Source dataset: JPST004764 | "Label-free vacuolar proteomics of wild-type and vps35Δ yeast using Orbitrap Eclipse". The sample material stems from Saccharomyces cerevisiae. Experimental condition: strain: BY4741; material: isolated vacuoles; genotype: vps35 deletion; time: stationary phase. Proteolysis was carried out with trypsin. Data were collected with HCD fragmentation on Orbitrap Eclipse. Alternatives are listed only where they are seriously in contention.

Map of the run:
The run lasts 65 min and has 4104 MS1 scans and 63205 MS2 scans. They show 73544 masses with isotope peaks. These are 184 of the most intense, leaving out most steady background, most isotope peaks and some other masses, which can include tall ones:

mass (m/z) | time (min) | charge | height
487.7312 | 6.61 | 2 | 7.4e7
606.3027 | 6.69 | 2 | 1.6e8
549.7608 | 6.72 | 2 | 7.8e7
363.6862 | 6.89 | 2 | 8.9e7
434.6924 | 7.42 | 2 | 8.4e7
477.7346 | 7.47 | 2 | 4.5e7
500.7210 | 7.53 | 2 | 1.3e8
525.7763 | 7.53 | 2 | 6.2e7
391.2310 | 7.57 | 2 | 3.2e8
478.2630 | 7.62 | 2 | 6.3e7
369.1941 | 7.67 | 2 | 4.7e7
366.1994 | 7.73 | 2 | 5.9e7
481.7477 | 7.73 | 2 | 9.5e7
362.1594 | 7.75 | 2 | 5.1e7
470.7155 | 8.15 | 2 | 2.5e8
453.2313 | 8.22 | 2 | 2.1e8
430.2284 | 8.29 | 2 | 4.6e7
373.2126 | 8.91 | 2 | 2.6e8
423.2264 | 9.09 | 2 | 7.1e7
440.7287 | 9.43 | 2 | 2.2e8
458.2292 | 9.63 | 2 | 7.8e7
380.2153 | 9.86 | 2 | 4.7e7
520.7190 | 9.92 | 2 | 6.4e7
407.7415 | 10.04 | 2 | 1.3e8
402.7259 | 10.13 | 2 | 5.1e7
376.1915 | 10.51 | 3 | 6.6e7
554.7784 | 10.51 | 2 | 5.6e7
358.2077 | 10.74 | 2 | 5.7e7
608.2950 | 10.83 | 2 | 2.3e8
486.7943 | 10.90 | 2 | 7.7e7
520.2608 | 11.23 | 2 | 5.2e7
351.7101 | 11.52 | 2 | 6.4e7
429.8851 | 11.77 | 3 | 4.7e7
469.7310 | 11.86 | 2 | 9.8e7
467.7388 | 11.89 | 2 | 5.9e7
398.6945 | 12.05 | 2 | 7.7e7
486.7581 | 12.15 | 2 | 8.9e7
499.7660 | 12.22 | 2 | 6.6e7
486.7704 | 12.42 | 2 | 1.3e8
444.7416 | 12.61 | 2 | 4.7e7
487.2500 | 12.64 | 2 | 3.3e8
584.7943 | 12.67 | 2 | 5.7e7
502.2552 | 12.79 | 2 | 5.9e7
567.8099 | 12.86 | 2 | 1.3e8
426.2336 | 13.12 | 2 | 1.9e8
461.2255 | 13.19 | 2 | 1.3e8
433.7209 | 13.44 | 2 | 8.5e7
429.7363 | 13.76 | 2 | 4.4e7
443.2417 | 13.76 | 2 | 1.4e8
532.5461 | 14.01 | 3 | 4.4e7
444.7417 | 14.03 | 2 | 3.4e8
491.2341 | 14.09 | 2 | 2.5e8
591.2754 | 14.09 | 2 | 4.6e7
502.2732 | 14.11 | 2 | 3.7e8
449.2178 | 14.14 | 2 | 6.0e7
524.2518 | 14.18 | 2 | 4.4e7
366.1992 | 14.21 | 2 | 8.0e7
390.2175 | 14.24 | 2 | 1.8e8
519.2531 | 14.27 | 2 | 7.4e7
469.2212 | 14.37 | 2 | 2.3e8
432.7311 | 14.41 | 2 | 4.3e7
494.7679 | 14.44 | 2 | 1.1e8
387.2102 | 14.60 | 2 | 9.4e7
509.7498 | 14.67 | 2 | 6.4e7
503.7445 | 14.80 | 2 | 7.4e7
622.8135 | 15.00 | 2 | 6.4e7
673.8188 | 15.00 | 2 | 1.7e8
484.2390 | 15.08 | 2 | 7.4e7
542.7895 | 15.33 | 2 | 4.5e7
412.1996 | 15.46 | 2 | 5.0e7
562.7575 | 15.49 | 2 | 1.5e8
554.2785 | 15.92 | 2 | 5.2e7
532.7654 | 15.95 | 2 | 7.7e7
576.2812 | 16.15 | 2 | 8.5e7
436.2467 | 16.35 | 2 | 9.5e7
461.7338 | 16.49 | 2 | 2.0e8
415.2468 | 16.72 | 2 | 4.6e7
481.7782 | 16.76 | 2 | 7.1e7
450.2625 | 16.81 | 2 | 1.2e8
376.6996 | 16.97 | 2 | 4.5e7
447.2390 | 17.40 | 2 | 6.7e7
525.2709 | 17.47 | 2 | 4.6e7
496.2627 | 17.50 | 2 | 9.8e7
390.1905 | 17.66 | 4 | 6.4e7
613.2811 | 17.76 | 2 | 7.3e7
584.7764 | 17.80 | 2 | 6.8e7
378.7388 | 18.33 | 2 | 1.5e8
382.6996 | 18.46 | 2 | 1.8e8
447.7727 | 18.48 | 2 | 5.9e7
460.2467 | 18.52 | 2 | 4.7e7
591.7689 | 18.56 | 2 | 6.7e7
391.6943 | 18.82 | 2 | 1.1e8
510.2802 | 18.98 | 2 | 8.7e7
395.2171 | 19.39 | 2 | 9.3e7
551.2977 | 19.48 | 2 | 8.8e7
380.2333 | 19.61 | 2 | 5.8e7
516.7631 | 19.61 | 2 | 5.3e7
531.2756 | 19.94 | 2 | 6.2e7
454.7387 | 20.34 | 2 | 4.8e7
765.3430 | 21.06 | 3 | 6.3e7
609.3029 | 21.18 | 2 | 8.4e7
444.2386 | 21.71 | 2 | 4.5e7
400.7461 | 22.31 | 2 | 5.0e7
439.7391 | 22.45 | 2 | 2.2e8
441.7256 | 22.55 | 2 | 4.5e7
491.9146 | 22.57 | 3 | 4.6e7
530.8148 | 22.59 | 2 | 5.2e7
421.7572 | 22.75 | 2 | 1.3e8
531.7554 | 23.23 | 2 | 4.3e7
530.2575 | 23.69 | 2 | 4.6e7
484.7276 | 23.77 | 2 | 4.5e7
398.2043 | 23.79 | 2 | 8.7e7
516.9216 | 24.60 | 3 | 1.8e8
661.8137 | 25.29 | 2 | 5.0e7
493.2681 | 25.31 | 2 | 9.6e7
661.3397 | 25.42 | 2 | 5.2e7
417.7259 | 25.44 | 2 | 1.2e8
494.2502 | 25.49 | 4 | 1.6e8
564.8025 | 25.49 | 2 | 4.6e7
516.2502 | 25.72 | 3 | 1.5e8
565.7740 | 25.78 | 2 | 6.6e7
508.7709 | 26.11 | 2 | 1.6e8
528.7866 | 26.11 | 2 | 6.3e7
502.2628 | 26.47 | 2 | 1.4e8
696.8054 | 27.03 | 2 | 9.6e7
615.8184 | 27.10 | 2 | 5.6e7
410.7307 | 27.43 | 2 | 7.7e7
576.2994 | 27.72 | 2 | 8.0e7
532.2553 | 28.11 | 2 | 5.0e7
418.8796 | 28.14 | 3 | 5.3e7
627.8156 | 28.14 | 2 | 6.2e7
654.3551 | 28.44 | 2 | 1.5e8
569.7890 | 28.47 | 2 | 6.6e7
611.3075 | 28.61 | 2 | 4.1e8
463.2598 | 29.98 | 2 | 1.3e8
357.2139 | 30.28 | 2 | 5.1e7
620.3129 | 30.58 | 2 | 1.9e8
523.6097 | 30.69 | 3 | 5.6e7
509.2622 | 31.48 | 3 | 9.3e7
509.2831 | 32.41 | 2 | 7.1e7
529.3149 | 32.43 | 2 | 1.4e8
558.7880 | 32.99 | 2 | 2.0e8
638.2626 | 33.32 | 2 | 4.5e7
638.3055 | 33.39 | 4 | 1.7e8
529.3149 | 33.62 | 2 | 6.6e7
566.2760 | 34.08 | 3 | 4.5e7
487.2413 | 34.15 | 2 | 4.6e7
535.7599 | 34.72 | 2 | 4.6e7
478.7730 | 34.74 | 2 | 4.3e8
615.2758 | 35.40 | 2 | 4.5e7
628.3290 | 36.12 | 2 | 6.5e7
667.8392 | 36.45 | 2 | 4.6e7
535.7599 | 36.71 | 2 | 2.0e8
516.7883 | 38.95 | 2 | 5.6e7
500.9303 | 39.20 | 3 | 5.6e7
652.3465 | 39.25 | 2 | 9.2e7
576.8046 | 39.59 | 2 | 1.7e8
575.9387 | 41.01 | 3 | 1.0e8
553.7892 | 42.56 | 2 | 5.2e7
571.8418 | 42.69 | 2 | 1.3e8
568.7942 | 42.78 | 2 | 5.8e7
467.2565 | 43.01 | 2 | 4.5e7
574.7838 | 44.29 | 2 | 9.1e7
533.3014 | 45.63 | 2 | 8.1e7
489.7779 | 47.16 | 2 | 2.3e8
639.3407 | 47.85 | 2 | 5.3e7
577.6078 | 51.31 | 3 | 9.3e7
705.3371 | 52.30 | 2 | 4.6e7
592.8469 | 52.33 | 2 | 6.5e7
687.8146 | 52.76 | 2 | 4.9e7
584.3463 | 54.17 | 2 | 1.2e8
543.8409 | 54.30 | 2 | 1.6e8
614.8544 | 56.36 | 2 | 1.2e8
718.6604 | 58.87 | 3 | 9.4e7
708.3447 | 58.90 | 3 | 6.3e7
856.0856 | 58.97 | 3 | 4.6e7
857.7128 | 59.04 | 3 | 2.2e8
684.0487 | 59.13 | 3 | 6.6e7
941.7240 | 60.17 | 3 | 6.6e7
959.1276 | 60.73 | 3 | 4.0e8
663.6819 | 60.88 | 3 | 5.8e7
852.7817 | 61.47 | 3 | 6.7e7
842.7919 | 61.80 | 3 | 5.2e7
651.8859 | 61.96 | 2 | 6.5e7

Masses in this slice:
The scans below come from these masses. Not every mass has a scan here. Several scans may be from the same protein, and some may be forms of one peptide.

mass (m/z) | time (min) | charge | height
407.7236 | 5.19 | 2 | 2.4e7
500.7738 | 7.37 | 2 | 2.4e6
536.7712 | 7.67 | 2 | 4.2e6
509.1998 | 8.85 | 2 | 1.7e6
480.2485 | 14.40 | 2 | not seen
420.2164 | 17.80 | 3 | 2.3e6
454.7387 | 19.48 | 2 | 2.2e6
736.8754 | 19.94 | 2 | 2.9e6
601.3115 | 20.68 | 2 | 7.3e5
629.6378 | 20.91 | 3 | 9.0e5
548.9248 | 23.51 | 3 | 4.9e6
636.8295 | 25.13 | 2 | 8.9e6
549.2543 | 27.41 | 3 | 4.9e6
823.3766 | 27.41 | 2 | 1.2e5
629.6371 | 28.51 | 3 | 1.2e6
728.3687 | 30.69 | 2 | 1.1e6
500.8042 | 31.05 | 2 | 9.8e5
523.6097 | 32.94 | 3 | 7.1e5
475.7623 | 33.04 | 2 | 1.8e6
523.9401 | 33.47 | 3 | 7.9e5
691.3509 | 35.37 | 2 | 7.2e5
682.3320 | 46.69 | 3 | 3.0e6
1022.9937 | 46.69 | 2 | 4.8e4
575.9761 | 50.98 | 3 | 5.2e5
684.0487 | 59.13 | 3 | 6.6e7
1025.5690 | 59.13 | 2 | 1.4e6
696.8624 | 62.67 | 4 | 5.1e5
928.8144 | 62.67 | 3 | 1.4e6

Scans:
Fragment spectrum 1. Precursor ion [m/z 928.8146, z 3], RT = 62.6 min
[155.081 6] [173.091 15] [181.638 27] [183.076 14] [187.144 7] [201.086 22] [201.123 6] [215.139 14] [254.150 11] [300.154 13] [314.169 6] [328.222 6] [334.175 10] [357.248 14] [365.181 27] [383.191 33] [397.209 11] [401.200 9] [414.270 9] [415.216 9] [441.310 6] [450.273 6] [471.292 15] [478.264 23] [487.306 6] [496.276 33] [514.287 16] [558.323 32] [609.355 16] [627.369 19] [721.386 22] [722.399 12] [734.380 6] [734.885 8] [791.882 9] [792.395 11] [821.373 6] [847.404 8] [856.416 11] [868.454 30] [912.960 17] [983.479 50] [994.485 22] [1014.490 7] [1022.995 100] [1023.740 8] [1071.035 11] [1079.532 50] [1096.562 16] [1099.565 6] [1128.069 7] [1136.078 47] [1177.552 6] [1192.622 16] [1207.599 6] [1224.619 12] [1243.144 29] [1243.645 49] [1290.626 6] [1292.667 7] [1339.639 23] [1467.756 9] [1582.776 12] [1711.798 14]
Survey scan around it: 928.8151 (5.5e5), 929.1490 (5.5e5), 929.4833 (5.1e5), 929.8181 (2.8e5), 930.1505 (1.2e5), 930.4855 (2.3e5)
Peaks accounted for: 155.08 int(GP) | 173.09 a2 | 183.08 b2-H2O | 187.14 int(TL-CO) | 201.09 b2 | 201.12 int(VT) | 215.14 int(TL) | 300.15 b3 | 328.22 int(TLL) | 334.18 int(LGY) | 357.25 y3 | 383.19 b4-H2O | 401.20 b4 | 414.27 y4 | 471.29 y5 | 496.28 b5-H2O | 514.29 b5 | 558.32 y6 | 609.36 b6-H2O | 627.37 b6 | 721.39 y7 | 734.38 y13++ | 734.89 y13++ isotope | 791.88 y14++ | 847.40 y15-H2O++ | 856.42 y15++ | 868.45 y8 | 912.96 y16++ | 983.48 y9 | 994.49 y17++ | 1014.49 y18-NH3++ | 1023.00 y18++ | 1071.04 y19-NH3++ | 1079.53 y19++ | 1096.56 y10 | 1136.08 y20++ | 1192.62 y21++ | 1207.60 y11-NH3 | 1224.62 y11 | 1243.14 y22++ | 1243.65 y22++ isotope | 1292.67 y23++ | 1339.64 y12 | 1467.76 y13 | 1582.78 y14 | 1711.80 y15
Best match: EAVTLLLGYLEDKDQLDFYSGGPLK [firm]
Source protein: Vacuolar protein 8 (VAC8, P39968)

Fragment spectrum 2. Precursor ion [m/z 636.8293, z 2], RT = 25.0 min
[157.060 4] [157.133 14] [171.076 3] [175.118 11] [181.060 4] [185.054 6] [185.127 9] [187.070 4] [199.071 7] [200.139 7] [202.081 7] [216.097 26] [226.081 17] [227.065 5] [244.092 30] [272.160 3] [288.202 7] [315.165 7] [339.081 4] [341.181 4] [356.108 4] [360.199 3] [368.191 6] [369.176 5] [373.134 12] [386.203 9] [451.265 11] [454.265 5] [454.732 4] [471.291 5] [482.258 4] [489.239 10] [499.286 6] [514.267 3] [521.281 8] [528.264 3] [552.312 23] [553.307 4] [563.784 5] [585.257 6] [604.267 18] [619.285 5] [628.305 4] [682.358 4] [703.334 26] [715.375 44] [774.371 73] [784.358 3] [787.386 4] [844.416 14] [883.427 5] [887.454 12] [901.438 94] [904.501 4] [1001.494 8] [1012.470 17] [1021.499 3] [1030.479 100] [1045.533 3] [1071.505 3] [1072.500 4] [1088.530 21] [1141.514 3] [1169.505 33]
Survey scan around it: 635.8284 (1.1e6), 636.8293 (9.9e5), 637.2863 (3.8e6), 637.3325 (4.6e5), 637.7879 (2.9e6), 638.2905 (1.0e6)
Peaks accounted for: 157.13 a2 | 175.12 y1 | 185.13 b2 | 272.16 b3 | 315.17 int(LSN) | 360.20 y3 | 368.19 b4-H2O | 369.18 b4-NH3 | 386.20 b4 | 471.29 a5 | 482.26 b5-NH3 | 489.24 y4 | 499.29 b5 | 552.31 b6-H2O | 604.27 y5 | 703.33 y6 | 774.37 y7 | 887.45 y8 | 1001.49 y9 | 1071.51 y10-NH3 | 1072.50 y10-NH3 isotope | 1088.53 y10
Best match: ALSNIAVDEANR [firm]
Source protein: Vacuolar protein 8 (VAC8, P39968)

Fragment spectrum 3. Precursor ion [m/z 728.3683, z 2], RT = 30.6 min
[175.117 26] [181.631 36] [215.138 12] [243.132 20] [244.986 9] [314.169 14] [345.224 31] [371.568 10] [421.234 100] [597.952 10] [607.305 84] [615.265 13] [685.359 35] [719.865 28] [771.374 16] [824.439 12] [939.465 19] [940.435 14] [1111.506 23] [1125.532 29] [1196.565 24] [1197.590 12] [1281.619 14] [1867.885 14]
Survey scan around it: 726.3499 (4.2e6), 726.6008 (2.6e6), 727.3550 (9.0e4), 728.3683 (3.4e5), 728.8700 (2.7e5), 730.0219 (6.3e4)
Peaks accounted for: 175.12 y1 | 215.14 a2 | 243.13 b2 | 314.17 b3 | 345.22 y3 | 421.23 y7++ | 607.31 y10++ | 685.36 y6 | 771.37 b6 | 824.44 y7-NH3 | 939.47 y8-NH3 | 1111.51 b9 | 1125.53 y9-NH3 | 1196.57 y10-NH3 | 1281.62 b11
Best match: IEAWDRPNEGIR [firm]
Source protein: Vacuolar protein 8 (VAC8, P39968)

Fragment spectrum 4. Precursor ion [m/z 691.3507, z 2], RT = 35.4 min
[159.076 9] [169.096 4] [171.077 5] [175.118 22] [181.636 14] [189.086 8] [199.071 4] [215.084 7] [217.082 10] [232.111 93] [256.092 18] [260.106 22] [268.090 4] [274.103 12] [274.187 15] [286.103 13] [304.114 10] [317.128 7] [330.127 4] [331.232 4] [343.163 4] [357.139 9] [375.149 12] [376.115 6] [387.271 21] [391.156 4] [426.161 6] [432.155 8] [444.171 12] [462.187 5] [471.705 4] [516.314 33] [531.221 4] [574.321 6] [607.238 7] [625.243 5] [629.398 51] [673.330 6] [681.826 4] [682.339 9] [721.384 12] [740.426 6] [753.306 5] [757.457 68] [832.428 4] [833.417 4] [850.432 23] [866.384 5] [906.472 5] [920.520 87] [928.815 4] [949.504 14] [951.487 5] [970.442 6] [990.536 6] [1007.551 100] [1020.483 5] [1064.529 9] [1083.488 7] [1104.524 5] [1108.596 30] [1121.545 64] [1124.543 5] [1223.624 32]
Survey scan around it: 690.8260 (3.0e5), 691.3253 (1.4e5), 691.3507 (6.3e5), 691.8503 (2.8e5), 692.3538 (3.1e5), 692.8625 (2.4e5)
Peaks accounted for: 159.08 b2 | 171.08 int(TS-H2O) | 175.12 y1 | 189.09 int(TS) | 199.07 int(DT-H2O) | 217.08 int(DT) | 256.09 b3-H2O | 274.10 b3 | 274.19 y2 | 286.10 int(SDT-H2O) | 304.11 int(SDT) | 357.14 b4-H2O | 375.15 b4 | 387.27 y3 | 444.17 b5-H2O | 462.19 b5 | 516.31 y4 | 607.24 b6-H2O | 625.24 b6 | 629.40 y5 | 682.34 parent-H2O++ | 740.43 y6-NH3 | 753.31 b7 | 757.46 y6 | 866.38 b8 | 920.52 y7 | 990.54 y8-NH3 | 1007.55 y8 | 1108.60 y9 | 1223.62 y10
Best match: ASDTSYQLEIVR [firm]
Source protein: Vacuolar protein 8 (VAC8, P39968)

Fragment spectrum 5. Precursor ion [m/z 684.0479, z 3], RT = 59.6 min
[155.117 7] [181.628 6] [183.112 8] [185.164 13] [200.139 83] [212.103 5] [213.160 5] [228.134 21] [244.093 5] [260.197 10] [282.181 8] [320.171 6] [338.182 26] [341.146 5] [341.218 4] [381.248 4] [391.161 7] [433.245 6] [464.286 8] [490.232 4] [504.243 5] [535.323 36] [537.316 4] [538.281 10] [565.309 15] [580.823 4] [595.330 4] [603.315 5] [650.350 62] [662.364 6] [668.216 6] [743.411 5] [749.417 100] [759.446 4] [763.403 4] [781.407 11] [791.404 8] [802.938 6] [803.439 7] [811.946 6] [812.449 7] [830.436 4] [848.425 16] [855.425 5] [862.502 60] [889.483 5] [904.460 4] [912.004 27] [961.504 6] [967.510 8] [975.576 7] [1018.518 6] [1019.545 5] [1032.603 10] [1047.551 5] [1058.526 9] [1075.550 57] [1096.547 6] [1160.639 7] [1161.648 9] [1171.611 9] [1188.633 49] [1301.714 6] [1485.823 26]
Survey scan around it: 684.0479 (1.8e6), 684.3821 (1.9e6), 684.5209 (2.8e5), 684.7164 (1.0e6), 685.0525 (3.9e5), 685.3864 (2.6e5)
Peaks accounted for: 185.16 int(IV-CO) | 200.14 a2 | 213.16 int(IV) | 228.13 b2 | 244.09 int(NE) | 260.20 y2 | 320.17 int(SIH-H2O) | 338.18 int(SIH) | 391.16 int(DAGF) | 464.29 y4 | 535.32 y5 | 537.32 a5 | 538.28 b10++ | 565.31 b5 | 650.35 y6 | 662.36 b6 | 743.41 y14++ | 749.42 y7 | 802.94 y15-H2O++ | 803.44 y15-NH3++ | 811.95 y15++ | 812.45 y15++ isotope | 862.50 y8 | 889.48 b8 | 912.00 y17++ | 975.58 y9 | 1018.52 b9 | 1032.60 y10 | 1047.55 a10 | 1058.53 b10-NH3 | 1075.55 b10 | 1160.64 a11 | 1161.65 y11 | 1171.61 b11-NH3 | 1188.63 b11 | 1301.71 b12 | 1485.82 y14
Best match: NISIHPLNEGLIVDAGFLK [firm]
Source protein: Vacuolar protein 8 (VAC8, P39968)

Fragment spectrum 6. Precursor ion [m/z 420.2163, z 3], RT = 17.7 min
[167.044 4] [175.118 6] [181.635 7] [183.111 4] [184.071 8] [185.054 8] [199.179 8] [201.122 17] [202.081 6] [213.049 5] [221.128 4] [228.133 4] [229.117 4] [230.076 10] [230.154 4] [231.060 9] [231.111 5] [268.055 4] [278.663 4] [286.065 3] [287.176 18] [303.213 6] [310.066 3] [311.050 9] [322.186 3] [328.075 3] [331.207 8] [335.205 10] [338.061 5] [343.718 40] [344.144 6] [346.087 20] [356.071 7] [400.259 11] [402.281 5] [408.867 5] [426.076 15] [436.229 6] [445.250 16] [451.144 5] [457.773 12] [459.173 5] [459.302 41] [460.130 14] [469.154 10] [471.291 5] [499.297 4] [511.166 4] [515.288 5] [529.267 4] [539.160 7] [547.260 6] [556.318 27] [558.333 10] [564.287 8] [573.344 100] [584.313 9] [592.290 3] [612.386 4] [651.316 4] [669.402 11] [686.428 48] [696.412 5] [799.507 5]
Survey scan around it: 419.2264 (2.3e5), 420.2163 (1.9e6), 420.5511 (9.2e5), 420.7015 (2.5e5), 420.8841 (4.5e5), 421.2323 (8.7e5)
Peaks accounted for: 201.12 int(DI-CO) | 202.08 a2 | 213.05 b2-NH3 | 228.13 int(IN) | 229.12 int(DI) | 230.08 b2 | 230.15 y4++ | 231.06 int(DD) | 278.66 y5-NH3++ | 287.18 y5++ | 303.21 y2 | 328.08 b3-NH3 | 335.21 y6-NH3++ | 343.72 y6++ | 344.14 int(DDI) | 346.09 int(DDD) | 400.26 y7++ | 402.28 y3 | 457.77 y8++ | 459.17 int(DDDI) | 459.30 y4 | 460.13 b4 | 515.29 y9++ | 556.32 y5-NH3 | 564.29 y10-NH3++ | 573.34 y5 | 669.40 y6-NH3 | 686.43 y6 | 799.51 y7
Best match: NDDDIINGVRK [firm]
Source protein: Vacuolar protein 8 (VAC8, P39968)

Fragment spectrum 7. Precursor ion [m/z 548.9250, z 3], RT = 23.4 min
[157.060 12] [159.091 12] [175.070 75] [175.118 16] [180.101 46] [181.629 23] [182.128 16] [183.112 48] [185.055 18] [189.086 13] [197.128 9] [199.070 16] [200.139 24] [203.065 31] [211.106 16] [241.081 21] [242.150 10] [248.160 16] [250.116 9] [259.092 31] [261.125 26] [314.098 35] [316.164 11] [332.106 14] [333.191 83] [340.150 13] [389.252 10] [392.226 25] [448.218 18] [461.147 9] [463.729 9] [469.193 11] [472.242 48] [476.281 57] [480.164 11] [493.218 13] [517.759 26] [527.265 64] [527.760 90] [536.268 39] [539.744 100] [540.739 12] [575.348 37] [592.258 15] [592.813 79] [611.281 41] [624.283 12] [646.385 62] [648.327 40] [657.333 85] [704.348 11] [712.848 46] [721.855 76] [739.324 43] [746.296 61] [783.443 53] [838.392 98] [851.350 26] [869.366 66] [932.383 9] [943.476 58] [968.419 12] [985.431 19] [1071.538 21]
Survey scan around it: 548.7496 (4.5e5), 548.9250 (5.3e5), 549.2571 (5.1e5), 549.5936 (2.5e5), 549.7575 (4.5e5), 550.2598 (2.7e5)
Peaks accounted for: 175.07 a2 | 175.12 y1 | 185.06 b2-H2O | 189.09 int(ST) | 203.07 b2 | 241.08 int(EE-H2O) | 242.15 int(IQ) | 259.09 int(EE) | 314.10 b3-H2O | 332.11 b3 | 389.25 y3 | 392.23 y7++ | 461.15 b4 | 463.73 y8-NH3++ | 472.24 y8++ | 476.28 y4 | 527.27 y9-H2O++ | 527.76 y9-NH3++ | 536.27 y9++ | 575.35 y5 | 592.81 y10++ | 646.39 y6 | 648.33 y11-H2O++ | 657.33 y11++ | 712.85 y12-H2O++ | 721.86 y12++ | 783.44 y7 | 943.48 y8 | 1071.54 y9
Best match: DSEEIQC[+57.0215]HAVSTLR [firm]
Source protein: Vacuolar protein 8 (VAC8, P39968)

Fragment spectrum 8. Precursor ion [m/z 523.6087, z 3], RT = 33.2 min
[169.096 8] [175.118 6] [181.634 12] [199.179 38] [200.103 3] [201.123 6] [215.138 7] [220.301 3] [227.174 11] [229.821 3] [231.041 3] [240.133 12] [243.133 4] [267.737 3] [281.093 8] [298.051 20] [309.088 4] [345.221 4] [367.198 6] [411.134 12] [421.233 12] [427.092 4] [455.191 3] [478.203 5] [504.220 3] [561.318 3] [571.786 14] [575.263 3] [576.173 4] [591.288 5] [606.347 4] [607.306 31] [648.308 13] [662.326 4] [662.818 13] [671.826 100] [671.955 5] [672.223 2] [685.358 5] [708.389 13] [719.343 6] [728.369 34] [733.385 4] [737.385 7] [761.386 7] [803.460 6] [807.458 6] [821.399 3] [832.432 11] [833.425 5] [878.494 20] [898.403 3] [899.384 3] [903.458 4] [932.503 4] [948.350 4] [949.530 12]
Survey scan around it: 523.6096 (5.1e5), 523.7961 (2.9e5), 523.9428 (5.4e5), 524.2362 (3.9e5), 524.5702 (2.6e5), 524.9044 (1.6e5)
Against scan 3, the neutral mass is about 113.08 Da heavier. Recurring here: scan 3's y1, y3, y6, y7++ and y10++.
Peaks accounted for: 175.12 y1 | 199.18 a2 | 215.14 int(IE-CO) | 227.17 b2 | 243.13 int(IE) | 345.22 y3 | 421.23 y7++ | 571.79 y9++ | 607.31 y10++ | 662.82 y11-H2O++ | 671.83 y11++ | 685.36 y6
Best match: IIEAWDRPNEGIR [firm]
Source protein: Vacuolar protein 8 (VAC8, P39968)

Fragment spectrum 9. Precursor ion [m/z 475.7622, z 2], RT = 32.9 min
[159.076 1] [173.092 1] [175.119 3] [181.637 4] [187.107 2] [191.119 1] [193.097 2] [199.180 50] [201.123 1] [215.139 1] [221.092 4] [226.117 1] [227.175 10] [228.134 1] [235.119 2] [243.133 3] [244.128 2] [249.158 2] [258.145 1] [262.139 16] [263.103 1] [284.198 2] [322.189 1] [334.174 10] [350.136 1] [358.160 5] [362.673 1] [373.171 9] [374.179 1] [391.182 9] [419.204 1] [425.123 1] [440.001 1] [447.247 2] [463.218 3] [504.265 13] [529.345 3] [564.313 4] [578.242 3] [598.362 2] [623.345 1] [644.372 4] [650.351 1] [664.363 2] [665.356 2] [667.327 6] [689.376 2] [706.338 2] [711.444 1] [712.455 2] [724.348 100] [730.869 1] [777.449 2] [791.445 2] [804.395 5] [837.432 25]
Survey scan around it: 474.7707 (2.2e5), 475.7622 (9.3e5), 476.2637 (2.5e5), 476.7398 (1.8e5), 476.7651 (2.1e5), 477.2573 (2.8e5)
Peaks accounted for: 193.10 int(GY-CO) | 199.18 a2 | 215.14 int(LE-CO) | 221.09 int(GY) | 227.18 b2 | 243.13 int(LE) | 244.13 y2-H2O | 262.14 y2 | 284.20 b3 | 334.17 int(LGY) | 358.16 int(LED) | 362.67 y6++ | 373.17 y3-H2O | 391.18 y3 | 463.22 int(GYLE) | 504.27 y4 | 667.33 y5 | 689.38 b6 | 706.34 y6-H2O | 724.35 y6 | 837.43 y7
Best match: LLGYLEDK [firm]
Source protein: Vacuolar protein 8 (VAC8, P39968)

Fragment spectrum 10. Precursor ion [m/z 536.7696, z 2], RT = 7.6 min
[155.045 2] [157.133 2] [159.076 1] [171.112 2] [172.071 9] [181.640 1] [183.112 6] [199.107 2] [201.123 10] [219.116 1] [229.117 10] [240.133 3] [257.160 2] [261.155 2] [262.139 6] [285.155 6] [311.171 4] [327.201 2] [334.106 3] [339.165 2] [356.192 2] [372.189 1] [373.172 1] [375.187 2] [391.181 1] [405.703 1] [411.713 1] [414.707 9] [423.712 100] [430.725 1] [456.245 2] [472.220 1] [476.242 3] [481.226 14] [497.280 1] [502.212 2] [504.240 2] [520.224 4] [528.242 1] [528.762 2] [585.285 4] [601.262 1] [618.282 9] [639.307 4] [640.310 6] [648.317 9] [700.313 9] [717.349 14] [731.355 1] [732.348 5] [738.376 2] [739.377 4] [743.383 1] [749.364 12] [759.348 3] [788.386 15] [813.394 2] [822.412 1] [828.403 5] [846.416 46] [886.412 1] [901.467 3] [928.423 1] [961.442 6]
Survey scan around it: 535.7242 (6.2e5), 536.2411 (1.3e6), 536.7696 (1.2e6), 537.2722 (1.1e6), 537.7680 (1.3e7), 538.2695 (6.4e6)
Peaks accounted for: 155.05 b2-NH3 | 172.07 b2 | 257.16 a3 | 261.16 y2 | 285.16 b3 | 339.17 b4-NH3 | 356.19 b4 | 372.19 y3-H2O | 373.17 y3-NH3 | 504.24 y4 | 618.28 y5 | 717.35 y6 | 788.39 y7 | 901.47 y8
Best match: GNLAVNNENK [firm]
Source protein: Vacuolar protein 8 (VAC8, P39968)

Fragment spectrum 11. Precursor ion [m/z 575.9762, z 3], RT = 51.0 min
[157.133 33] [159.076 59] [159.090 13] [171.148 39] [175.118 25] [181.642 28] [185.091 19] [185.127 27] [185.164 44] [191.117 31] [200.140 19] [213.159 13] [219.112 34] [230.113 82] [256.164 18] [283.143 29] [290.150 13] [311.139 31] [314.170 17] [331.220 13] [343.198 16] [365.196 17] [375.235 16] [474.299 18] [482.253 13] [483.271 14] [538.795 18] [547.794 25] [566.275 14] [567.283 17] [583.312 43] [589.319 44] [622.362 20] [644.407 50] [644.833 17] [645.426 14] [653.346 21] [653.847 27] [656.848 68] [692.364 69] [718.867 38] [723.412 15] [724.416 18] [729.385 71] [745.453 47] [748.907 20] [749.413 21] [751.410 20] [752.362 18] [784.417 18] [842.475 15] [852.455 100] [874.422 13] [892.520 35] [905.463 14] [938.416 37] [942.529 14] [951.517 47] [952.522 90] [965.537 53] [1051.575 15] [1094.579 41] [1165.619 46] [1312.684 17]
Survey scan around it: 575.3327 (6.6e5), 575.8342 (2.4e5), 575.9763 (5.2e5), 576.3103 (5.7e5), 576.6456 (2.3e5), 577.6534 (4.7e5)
Peaks accounted for: 159.08 b2 | 175.12 y1 | 230.11 b3 | 256.16 int(AAL) | 290.15 int(AFA) | 314.17 int(AEI) | 343.20 b4 | 483.27 y7++ | 547.79 y8++ | 583.31 y9++ | 622.36 y4 | 656.85 y10++ | 692.36 y11++ | 748.91 y12++ | 749.41 y12++ isotope | 751.41 y5 | 784.42 y13++ | 852.46 y6 | 965.54 y7 | 1094.58 y8 | 1165.62 y9 | 1312.68 y10
Best match: SAALAFAEITEK[+57.0215]YVR [fair]
Source protein: Vacuolar protein 8 (VAC8, P39968), if the peptide is right

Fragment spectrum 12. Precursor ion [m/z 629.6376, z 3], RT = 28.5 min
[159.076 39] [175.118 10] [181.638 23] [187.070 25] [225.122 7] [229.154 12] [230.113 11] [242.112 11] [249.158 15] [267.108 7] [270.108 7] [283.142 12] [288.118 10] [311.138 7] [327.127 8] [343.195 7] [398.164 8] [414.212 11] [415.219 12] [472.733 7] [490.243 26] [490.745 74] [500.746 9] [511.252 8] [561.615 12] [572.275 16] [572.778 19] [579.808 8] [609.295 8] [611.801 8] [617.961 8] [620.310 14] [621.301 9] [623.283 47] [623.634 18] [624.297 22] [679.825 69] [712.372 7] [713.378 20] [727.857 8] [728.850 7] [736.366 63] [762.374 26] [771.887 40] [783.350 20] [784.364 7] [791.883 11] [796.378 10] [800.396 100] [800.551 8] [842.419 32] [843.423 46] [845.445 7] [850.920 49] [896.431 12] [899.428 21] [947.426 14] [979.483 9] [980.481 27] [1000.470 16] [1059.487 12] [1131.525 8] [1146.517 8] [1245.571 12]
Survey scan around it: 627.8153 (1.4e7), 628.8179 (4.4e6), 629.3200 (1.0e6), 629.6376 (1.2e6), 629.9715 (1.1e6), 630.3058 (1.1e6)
Peaks accounted for: 159.08 a2 | 187.07 b2 | 230.11 int(ATG) | 270.11 b3-H2O | 288.12 b3 | 327.13 b4-H2O | 343.20 int(TGAL) | 398.16 b5-H2O | 500.75 y8++ | 511.25 b6-H2O | 623.28 y10++ | 623.63 parent-H2O+++ | 679.83 y11++ | 727.86 y12-NH3++ | 736.37 y12++ | 762.37 y6 | 771.89 y13++ | 791.88 y14-NH3++ | 800.40 y14++ | 842.42 y15-NH3++ | 850.92 y15++ | 899.43 y7 | 1000.47 y8 | 1131.53 y9 | 1245.57 y10
Best match: N[+0.9840]ATGALLNMTHSEENRK [firm]
Source protein: Vacuolar protein 8 (VAC8, P39968)

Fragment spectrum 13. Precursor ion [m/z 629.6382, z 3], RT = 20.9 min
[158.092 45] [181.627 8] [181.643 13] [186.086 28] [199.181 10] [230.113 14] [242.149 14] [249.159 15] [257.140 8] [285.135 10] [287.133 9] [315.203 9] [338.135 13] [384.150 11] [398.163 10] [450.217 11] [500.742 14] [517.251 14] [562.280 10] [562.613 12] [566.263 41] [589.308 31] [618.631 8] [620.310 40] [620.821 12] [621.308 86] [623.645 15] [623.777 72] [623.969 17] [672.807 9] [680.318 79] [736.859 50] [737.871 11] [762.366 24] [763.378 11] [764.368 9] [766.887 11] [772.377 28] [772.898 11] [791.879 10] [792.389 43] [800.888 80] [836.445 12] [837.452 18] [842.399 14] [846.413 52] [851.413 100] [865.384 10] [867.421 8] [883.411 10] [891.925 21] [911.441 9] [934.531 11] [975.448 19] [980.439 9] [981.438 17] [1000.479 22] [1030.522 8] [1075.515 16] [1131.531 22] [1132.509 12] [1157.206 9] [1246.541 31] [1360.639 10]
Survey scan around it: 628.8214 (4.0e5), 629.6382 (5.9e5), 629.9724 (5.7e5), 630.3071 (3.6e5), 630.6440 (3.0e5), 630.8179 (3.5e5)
The same precursor as scan 12, but 8 min earlier. A modification may sit on another residue here, which would move the fragments between the two sites. Recurring here: scan 12's y6, y8 and y8++.
Peaks accounted for: 158.09 a2 | 186.09 b2 | 230.11 int(ATG) | 242.15 int(GAL) | 287.13 b3 | 398.16 b5-NH3 | 450.22 y7++ | 500.74 y8++ | 566.26 y9++ | 623.78 y10++ | 680.32 y11++ | 736.86 y12++ | 762.37 y6 | 763.38 y13-H2O++ | 772.38 y13++ | 791.88 y14-H2O++ | 800.89 y14++ | 842.40 y15-H2O++ | 851.41 y15++ | 1000.48 y8 | 1246.54 y10
Best match: NATGALLN[+0.9840]MTHSEENRK [firm]
Source protein: Vacuolar protein 8 (VAC8, P39968)

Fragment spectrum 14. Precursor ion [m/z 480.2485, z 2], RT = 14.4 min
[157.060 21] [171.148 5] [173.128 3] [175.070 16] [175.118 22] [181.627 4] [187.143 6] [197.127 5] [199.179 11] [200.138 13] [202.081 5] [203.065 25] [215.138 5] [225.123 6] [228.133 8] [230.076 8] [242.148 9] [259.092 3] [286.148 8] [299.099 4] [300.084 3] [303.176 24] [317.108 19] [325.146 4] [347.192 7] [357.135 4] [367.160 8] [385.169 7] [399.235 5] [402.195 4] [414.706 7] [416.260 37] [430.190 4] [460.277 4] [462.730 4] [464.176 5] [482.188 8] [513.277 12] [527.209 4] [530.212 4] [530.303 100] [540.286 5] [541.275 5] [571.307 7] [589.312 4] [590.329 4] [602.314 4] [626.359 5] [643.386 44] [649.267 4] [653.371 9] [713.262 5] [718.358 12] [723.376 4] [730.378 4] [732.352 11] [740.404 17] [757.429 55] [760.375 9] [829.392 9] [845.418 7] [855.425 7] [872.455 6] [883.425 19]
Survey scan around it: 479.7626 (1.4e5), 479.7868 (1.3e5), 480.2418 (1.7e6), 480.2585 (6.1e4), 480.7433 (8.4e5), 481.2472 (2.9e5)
Peaks accounted for: 175.07 a2 | 175.12 y1 | 200.14 int(NL-CO) | 202.08 int(DN-CO) | 203.07 b2 | 228.13 int(NL) | 230.08 int(DN) | 242.15 int(LQ) | 286.15 y2-NH3 | 299.10 b3-H2O | 300.08 b3-NH3 | 303.18 y2 | 317.11 b3 | 399.24 y3-NH3 | 402.20 a4 | 416.26 y3 | 430.19 b4 | 513.28 y4-NH3 | 527.21 b5-NH3 | 530.30 y4 | 626.36 y5-NH3 | 643.39 y5 | 740.40 y6-NH3 | 757.43 y6 | 855.43 y7-NH3 | 872.46 y7
Best match: SDNLNLQR [firm]
Source protein: Vacuolar protein 8 (VAC8, P39968)

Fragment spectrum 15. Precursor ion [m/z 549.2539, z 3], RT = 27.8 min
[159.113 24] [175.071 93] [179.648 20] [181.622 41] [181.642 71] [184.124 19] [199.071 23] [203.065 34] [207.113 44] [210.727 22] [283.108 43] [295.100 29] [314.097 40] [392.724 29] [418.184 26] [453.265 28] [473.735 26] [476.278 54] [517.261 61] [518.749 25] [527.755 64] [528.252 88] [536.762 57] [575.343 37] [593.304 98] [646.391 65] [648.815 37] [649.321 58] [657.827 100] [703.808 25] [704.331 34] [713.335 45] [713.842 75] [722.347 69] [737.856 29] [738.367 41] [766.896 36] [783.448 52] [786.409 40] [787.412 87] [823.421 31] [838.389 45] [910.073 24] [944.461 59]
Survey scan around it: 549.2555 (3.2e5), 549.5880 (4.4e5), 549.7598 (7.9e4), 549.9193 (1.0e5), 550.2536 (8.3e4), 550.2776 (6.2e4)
Against scan 7, this peptide measures about 0.99 Da heavier. The peaks in common include scan 7's b2, y4, y5, y6 and y7. Shifted by that mass, divided by the ion's charge: that scan's y9++ to 536.76, y10++ to 593.30, y11++ to 657.83, y12++ to 722.35.
Peaks accounted for: 175.07 a2 | 203.07 b2 | 314.10 b3-H2O | 476.28 y4 | 527.76 y9-H2O++ | 528.25 y9-NH3++ | 536.76 y9++ | 575.34 y5 | 593.30 y10++ | 646.39 y6 | 648.82 y11-H2O++ | 649.32 y11-NH3++ | 657.83 y11++ | 713.34 y12-H2O++ | 713.84 y12-NH3++ | 722.35 y12++ | 783.45 y7
Best match: DSEEIQ[+0.9840]C[+57.0215]HAVSTLR [good]
Source protein: Vacuolar protein 8 (VAC8, P39968)

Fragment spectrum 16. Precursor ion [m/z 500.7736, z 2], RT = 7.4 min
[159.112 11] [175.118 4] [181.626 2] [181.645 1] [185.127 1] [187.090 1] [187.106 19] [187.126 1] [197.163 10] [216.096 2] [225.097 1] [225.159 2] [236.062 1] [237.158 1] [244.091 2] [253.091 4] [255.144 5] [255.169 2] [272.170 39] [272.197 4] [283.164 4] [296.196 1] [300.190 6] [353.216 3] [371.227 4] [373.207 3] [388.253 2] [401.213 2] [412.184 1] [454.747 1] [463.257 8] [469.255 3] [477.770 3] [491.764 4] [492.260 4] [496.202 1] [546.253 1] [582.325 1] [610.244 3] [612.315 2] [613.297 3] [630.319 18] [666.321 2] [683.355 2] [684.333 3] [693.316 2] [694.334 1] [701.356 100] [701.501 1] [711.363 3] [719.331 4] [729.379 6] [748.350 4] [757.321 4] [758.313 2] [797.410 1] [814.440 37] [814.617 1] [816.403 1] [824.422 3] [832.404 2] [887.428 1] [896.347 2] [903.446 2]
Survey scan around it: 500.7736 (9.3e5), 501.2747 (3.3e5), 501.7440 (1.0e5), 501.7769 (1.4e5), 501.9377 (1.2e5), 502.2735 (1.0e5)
Peaks accounted for: 159.11 a1 | 175.12 y1 | 185.13 int(LA) | 255.14 y2-NH3 | 272.17 y2 | 272.20 a2 | 283.16 b2-NH3 | 300.19 b2 | 353.22 b3-H2O | 371.23 b3 | 401.21 y3 | 491.76 parent-H2O++ | 492.26 parent-NH3++ | 582.33 b5-H2O | 612.32 y5-H2O | 613.30 y5-NH3 | 630.32 y5 | 684.33 y6-NH3 | 701.36 y6 | 711.36 b6-H2O | 729.38 b6 | 797.41 y7-NH3 | 814.44 y7
Best match: K[+58.0055]LAQTEPR [fair]
Source protein: Vacuolar protein 8 (VAC8, P39968), if the peptide is right

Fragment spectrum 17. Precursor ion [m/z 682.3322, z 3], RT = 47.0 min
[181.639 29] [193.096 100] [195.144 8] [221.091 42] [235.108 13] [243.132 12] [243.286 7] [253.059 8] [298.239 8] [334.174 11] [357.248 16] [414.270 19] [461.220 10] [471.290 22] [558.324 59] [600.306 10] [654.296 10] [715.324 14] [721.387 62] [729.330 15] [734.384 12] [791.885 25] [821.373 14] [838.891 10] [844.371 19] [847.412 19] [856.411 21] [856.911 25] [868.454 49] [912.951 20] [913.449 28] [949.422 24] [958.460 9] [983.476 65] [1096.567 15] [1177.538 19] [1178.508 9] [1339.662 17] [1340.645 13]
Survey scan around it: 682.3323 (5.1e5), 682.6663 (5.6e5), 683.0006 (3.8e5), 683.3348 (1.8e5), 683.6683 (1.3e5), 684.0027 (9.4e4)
Compared with scan 1, this peptide measures about 739.45 Da lighter. Shared peaks include that scan's y8, y9, y10, y12, y13++, y14++, y15++ and y16++.
Peaks accounted for: 193.10 a2 | 221.09 b2 | 243.13 int(LE) | 334.17 b3 | 357.25 y3 | 414.27 y4 | 471.29 y5 | 558.32 y6 | 654.30 b11-NH3++ | 721.39 y7 | 734.38 y13++ | 791.89 y14++ | 821.37 b7 | 847.41 y15-H2O++ | 856.41 y15++ | 856.91 y15++ isotope | 868.45 y8 | 912.95 y16++ | 913.45 y16++ isotope | 949.42 b8 | 983.48 y9 | 1096.57 y10 | 1177.54 b10 | 1339.66 y12
Best match: GYLEDKDQLDFYSGGPLK [firm]
Source protein: Vacuolar protein 8 (VAC8, P39968)

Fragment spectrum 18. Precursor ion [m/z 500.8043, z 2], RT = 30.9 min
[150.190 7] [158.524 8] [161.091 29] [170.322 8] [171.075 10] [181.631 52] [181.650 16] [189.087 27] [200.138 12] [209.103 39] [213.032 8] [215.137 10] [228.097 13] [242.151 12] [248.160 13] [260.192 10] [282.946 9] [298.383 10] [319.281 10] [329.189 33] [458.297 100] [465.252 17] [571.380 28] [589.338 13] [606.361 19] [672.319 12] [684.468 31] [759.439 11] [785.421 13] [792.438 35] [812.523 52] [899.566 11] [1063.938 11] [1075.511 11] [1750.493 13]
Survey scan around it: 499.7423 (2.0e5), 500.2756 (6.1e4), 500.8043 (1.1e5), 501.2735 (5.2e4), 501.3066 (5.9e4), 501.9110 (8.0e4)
Peaks accounted for: 161.09 a2 | 171.08 b2-H2O | 189.09 b2 | 215.14 int(LT) | 228.10 b3-H2O | 242.15 int(GAL) | 248.16 y2 | 458.30 y4 | 571.38 y5 | 684.47 y6 | 812.52 y8
Best match: TSGALIPLTK [firm]
Source protein: Vacuolar protein 8 (VAC8, P39968)

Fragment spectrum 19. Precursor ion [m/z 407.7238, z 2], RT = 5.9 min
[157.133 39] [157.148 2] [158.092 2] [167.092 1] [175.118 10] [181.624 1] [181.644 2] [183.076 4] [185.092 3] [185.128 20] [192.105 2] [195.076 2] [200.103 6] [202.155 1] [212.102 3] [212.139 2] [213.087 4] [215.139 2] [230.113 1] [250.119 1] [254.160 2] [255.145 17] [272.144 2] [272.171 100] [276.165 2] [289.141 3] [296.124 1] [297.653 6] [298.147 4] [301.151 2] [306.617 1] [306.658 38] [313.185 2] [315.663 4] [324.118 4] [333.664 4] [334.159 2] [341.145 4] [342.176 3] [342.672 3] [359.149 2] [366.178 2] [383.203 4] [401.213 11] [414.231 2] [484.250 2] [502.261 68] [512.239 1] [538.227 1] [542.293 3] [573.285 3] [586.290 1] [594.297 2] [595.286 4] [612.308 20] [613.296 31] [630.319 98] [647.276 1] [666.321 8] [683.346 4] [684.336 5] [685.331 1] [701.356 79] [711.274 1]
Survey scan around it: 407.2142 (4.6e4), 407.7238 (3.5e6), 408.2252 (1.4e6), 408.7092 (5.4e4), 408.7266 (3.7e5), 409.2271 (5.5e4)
Peaks accounted for: 157.13 a2 | 158.09 y1-NH3 | 175.12 y1 | 185.13 b2 | 200.10 int(AQ) | 212.10 int(QT-H2O) | 230.11 int(QT) | 254.16 y2-H2O | 255.15 y2-NH3 | 272.17 y2 | 301.15 int(AQT) | 306.66 y5-H2O++ | 313.19 b3 | 315.66 y5++ | 342.18 y6-H2O++ | 342.67 y6-NH3++ | 383.20 y3-H2O | 401.21 y3 | 414.23 b4 | 484.25 y4-H2O | 502.26 y4 | 612.31 y5-H2O | 613.30 y5-NH3 | 630.32 y5 | 683.35 y6-H2O | 684.34 y6-NH3 | 701.36 y6
Best match: LAQTEPR [firm]
Source protein: Vacuolar protein 8 (VAC8, P39968)

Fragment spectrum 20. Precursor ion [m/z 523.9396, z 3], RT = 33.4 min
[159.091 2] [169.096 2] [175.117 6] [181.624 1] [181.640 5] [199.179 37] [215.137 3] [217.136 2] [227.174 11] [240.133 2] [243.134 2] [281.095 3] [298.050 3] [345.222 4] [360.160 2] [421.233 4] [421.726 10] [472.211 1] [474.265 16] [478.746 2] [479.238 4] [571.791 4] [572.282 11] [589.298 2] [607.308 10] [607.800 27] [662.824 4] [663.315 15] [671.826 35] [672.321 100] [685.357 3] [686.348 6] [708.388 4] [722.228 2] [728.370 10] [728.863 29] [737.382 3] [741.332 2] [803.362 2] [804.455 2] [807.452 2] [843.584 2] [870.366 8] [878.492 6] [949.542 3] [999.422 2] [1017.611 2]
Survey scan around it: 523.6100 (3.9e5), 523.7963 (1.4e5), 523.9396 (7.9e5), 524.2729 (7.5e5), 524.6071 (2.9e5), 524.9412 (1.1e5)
Relative to scan 8, this peptide measures about 0.99 Da heavier. Recurring here: that scan's b2, y1 and y3. Shifted by that mass, divided by the ion's charge: that scan's y6 to 686.35, y7++ to 421.73, y9++ to 572.28, y10++ to 607.80, y11++ to 672.32.
Peaks accounted for: 159.09 Imm-W | 175.12 y1 | 199.18 a2 | 215.14 int(IE-CO) | 227.17 b2 | 243.13 int(IE) | 345.22 y3 | 421.73 y7++ | 474.27 y4 | 479.24 y8++ | 572.28 y9++ | 589.30 y5 | 607.80 y10++ | 663.32 y11-H2O++ | 672.32 y11++ | 686.35 y6 | 728.37 b6 | 728.86 y12++
Best match: IIEAWDRPN[+0.9840]EGIR [firm]
Source protein: Vacuolar protein 8 (VAC8, P39968)

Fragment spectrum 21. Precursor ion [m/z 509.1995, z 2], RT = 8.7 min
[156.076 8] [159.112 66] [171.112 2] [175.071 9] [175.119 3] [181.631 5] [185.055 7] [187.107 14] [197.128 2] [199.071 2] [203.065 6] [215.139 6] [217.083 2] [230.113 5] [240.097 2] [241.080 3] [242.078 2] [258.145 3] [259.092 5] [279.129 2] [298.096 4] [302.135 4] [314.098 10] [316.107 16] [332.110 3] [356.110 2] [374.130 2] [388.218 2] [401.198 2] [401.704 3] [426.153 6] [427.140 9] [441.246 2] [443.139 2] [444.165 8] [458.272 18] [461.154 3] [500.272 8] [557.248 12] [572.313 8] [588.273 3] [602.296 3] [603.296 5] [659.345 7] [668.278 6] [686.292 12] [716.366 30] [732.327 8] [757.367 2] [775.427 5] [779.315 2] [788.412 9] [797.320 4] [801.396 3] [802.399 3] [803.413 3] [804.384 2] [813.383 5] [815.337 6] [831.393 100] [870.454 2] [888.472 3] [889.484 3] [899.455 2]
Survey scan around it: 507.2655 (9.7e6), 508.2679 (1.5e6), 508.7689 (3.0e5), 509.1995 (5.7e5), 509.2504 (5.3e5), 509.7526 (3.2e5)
Relative to scan 7, the neutral mass is about 627.37 Da lighter. Shared peaks include scan 7's b2, b3 and b4. Shifted by that mass, divided by the ion's charge: that scan's y7 to 156.08 (y1 here), y8 to 316.11 (y2 here), y9 to 444.17 (y3 here), y10++ to 279.13 (y4++ here).
Peaks accounted for: 156.08 y1 | 175.07 a2 | 185.06 b2-H2O | 203.07 b2 | 279.13 y4++ | 298.10 y2-H2O | 314.10 b3-H2O | 316.11 y2 | 332.11 b3 | 426.15 y3-H2O | 427.14 y3-NH3 | 443.14 b4-H2O | 444.17 y3 | 461.15 b4 | 557.25 y4 | 668.28 y5-H2O | 686.29 y5 | 797.32 y6-H2O | 815.34 y6
Best match: DSEEIQC[+57.0215]H [firm]
Source protein: Vacuolar protein 8 (VAC8, P39968)

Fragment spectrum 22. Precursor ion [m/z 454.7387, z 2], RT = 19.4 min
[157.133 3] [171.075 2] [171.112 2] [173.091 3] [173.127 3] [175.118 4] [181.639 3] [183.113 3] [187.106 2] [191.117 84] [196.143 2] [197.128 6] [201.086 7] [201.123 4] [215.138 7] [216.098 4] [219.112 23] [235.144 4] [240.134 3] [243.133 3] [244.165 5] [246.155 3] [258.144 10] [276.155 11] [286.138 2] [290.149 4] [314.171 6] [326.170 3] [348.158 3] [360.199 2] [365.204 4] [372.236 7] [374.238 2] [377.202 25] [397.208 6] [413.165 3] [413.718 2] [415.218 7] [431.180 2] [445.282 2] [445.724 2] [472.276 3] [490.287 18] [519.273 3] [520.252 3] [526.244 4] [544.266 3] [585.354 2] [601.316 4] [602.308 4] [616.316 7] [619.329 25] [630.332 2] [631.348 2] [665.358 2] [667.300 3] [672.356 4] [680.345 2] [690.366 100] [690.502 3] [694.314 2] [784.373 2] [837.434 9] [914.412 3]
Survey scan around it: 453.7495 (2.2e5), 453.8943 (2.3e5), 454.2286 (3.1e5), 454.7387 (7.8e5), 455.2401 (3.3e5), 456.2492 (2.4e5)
Peaks accounted for: 173.09 int(AE-CO) | 191.12 a2 | 197.13 int(IT-H2O) | 201.09 int(AE) | 215.14 int(IT) | 219.11 b2 | 243.13 int(EI) | 258.14 y2-H2O | 276.16 y2 | 290.15 b3 | 314.17 int(AEI) | 348.16 int(FAE) | 377.20 y3 | 415.22 int(AEIT) | 472.28 y4-H2O | 490.29 y4 | 601.32 y5-H2O | 602.31 y5-NH3 | 619.33 y5 | 672.36 y6-H2O | 690.37 y6 | 837.43 y7
Best match: AFAEITEK [firm]
Source protein: Vacuolar protein 8 (VAC8, P39968)

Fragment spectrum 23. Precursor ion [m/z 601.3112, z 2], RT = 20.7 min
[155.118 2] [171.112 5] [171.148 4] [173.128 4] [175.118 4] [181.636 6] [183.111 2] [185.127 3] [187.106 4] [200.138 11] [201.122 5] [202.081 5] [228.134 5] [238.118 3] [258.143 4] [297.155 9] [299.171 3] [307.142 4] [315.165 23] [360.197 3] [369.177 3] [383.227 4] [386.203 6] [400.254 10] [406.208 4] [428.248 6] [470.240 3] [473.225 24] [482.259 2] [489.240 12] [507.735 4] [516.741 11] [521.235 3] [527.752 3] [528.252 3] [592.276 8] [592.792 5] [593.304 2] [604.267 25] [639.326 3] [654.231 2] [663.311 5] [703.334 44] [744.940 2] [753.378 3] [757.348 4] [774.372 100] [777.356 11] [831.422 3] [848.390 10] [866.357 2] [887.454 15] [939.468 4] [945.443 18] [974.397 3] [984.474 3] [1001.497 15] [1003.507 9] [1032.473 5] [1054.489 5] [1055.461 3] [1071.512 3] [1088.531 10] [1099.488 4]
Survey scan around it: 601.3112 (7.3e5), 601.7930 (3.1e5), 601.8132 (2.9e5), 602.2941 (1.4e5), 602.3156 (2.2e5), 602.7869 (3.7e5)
Compared with scan 2, this peptide measures about 71.04 Da lighter. The peaks in common include scan 2's y3, y4, y5, y6, y7, y8, y9 and y10. Moved by the same mass: scan 2's b3 to 201.12 (b2 here), b4 to 315.17 (b3 here), b5 to 428.25 (b4 here).
Peaks accounted for: 171.11 int(AV) | 173.13 a2 | 175.12 y1 | 183.11 b2-H2O | 185.13 int(IA) | 200.14 int(NI-CO) | 201.12 b2 | 202.08 int(SN) | 228.13 int(NI) | 297.16 b3-H2O | 299.17 int(NIA) | 315.17 b3 | 360.20 y3 | 386.20 int(SNIA) | 400.25 a4 | 428.25 b4 | 482.26 b5-NH3 | 489.24 y4 | 592.79 parent-NH3++ | 604.27 y5 | 703.33 y6 | 757.35 y7-NH3 | 774.37 y7 | 887.45 y8 | 984.47 y9-NH3 | 1001.50 y9 | 1071.51 y10-NH3 | 1088.53 y10
Best match: LSNIAVDEANR [firm]
Source protein: Vacuolar protein 8 (VAC8, P39968)

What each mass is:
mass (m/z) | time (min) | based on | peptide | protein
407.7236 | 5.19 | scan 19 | LAQTEPR | VAC8
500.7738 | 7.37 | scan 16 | K[+58.0055]LAQTEPR (uncertain) | VAC8, if the peptide is right
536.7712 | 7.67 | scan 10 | GNLAVNNENK | VAC8
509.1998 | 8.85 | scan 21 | DSEEIQC[+57.0215]H | VAC8
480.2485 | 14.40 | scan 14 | SDNLNLQR | VAC8
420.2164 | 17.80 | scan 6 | NDDDIINGVRK | VAC8
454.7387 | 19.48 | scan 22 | AFAEITEK | VAC8
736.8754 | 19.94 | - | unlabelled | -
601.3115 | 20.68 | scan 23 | LSNIAVDEANR | VAC8
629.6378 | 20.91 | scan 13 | NATGALLN[+0.9840]MTHSEENRK | VAC8
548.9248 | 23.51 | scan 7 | DSEEIQC[+57.0215]HAVSTLR | VAC8
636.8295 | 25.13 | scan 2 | ALSNIAVDEANR | VAC8
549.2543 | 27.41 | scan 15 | DSEEIQ[+0.9840]C[+57.0215]HAVSTLR | VAC8
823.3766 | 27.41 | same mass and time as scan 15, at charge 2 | DSEEIQ[+0.9840]C[+57.0215]HAVSTLR | VAC8
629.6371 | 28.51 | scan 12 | N[+0.9840]ATGALLNMTHSEENRK | VAC8
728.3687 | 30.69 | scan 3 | IEAWDRPNEGIR | VAC8
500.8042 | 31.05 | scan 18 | TSGALIPLTK | VAC8
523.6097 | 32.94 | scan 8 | IIEAWDRPNEGIR | VAC8
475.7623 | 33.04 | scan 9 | LLGYLEDK | VAC8
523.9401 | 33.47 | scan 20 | IIEAWDRPN[+0.9840]EGIR | VAC8
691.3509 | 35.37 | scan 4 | ASDTSYQLEIVR | VAC8
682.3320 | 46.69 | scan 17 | GYLEDKDQLDFYSGGPLK | VAC8
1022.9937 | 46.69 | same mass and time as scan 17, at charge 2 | GYLEDKDQLDFYSGGPLK | VAC8
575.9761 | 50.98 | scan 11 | SAALAFAEITEK[+57.0215]YVR (uncertain) | VAC8, if the peptide is right
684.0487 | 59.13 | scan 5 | NISIHPLNEGLIVDAGFLK | VAC8
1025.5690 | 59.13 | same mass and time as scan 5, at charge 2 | NISIHPLNEGLIVDAGFLK | VAC8
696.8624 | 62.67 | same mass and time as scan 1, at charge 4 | EAVTLLLGYLEDKDQLDFYSGGPLK | VAC8
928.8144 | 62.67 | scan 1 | EAVTLLLGYLEDKDQLDFYSGGPLK | VAC8

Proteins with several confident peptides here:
- Scans 1, 2, 3, 4, 5, 6, 7, 8, 9, 10, 12, 13, 14, 15, 17, 18, 19, 20, 21, 22 and 23: 18 peptides of Vacuolar protein 8 (VAC8, P39968). These scans cover residues 26-50, 58-65, 70-77, 110-119, 165-174, 186-202, 231-242, 245-251, 279-290, 318-336, 346-359, 454-466 and 505-515 of its 578 residues. Scans 11 and 16 may belong here too.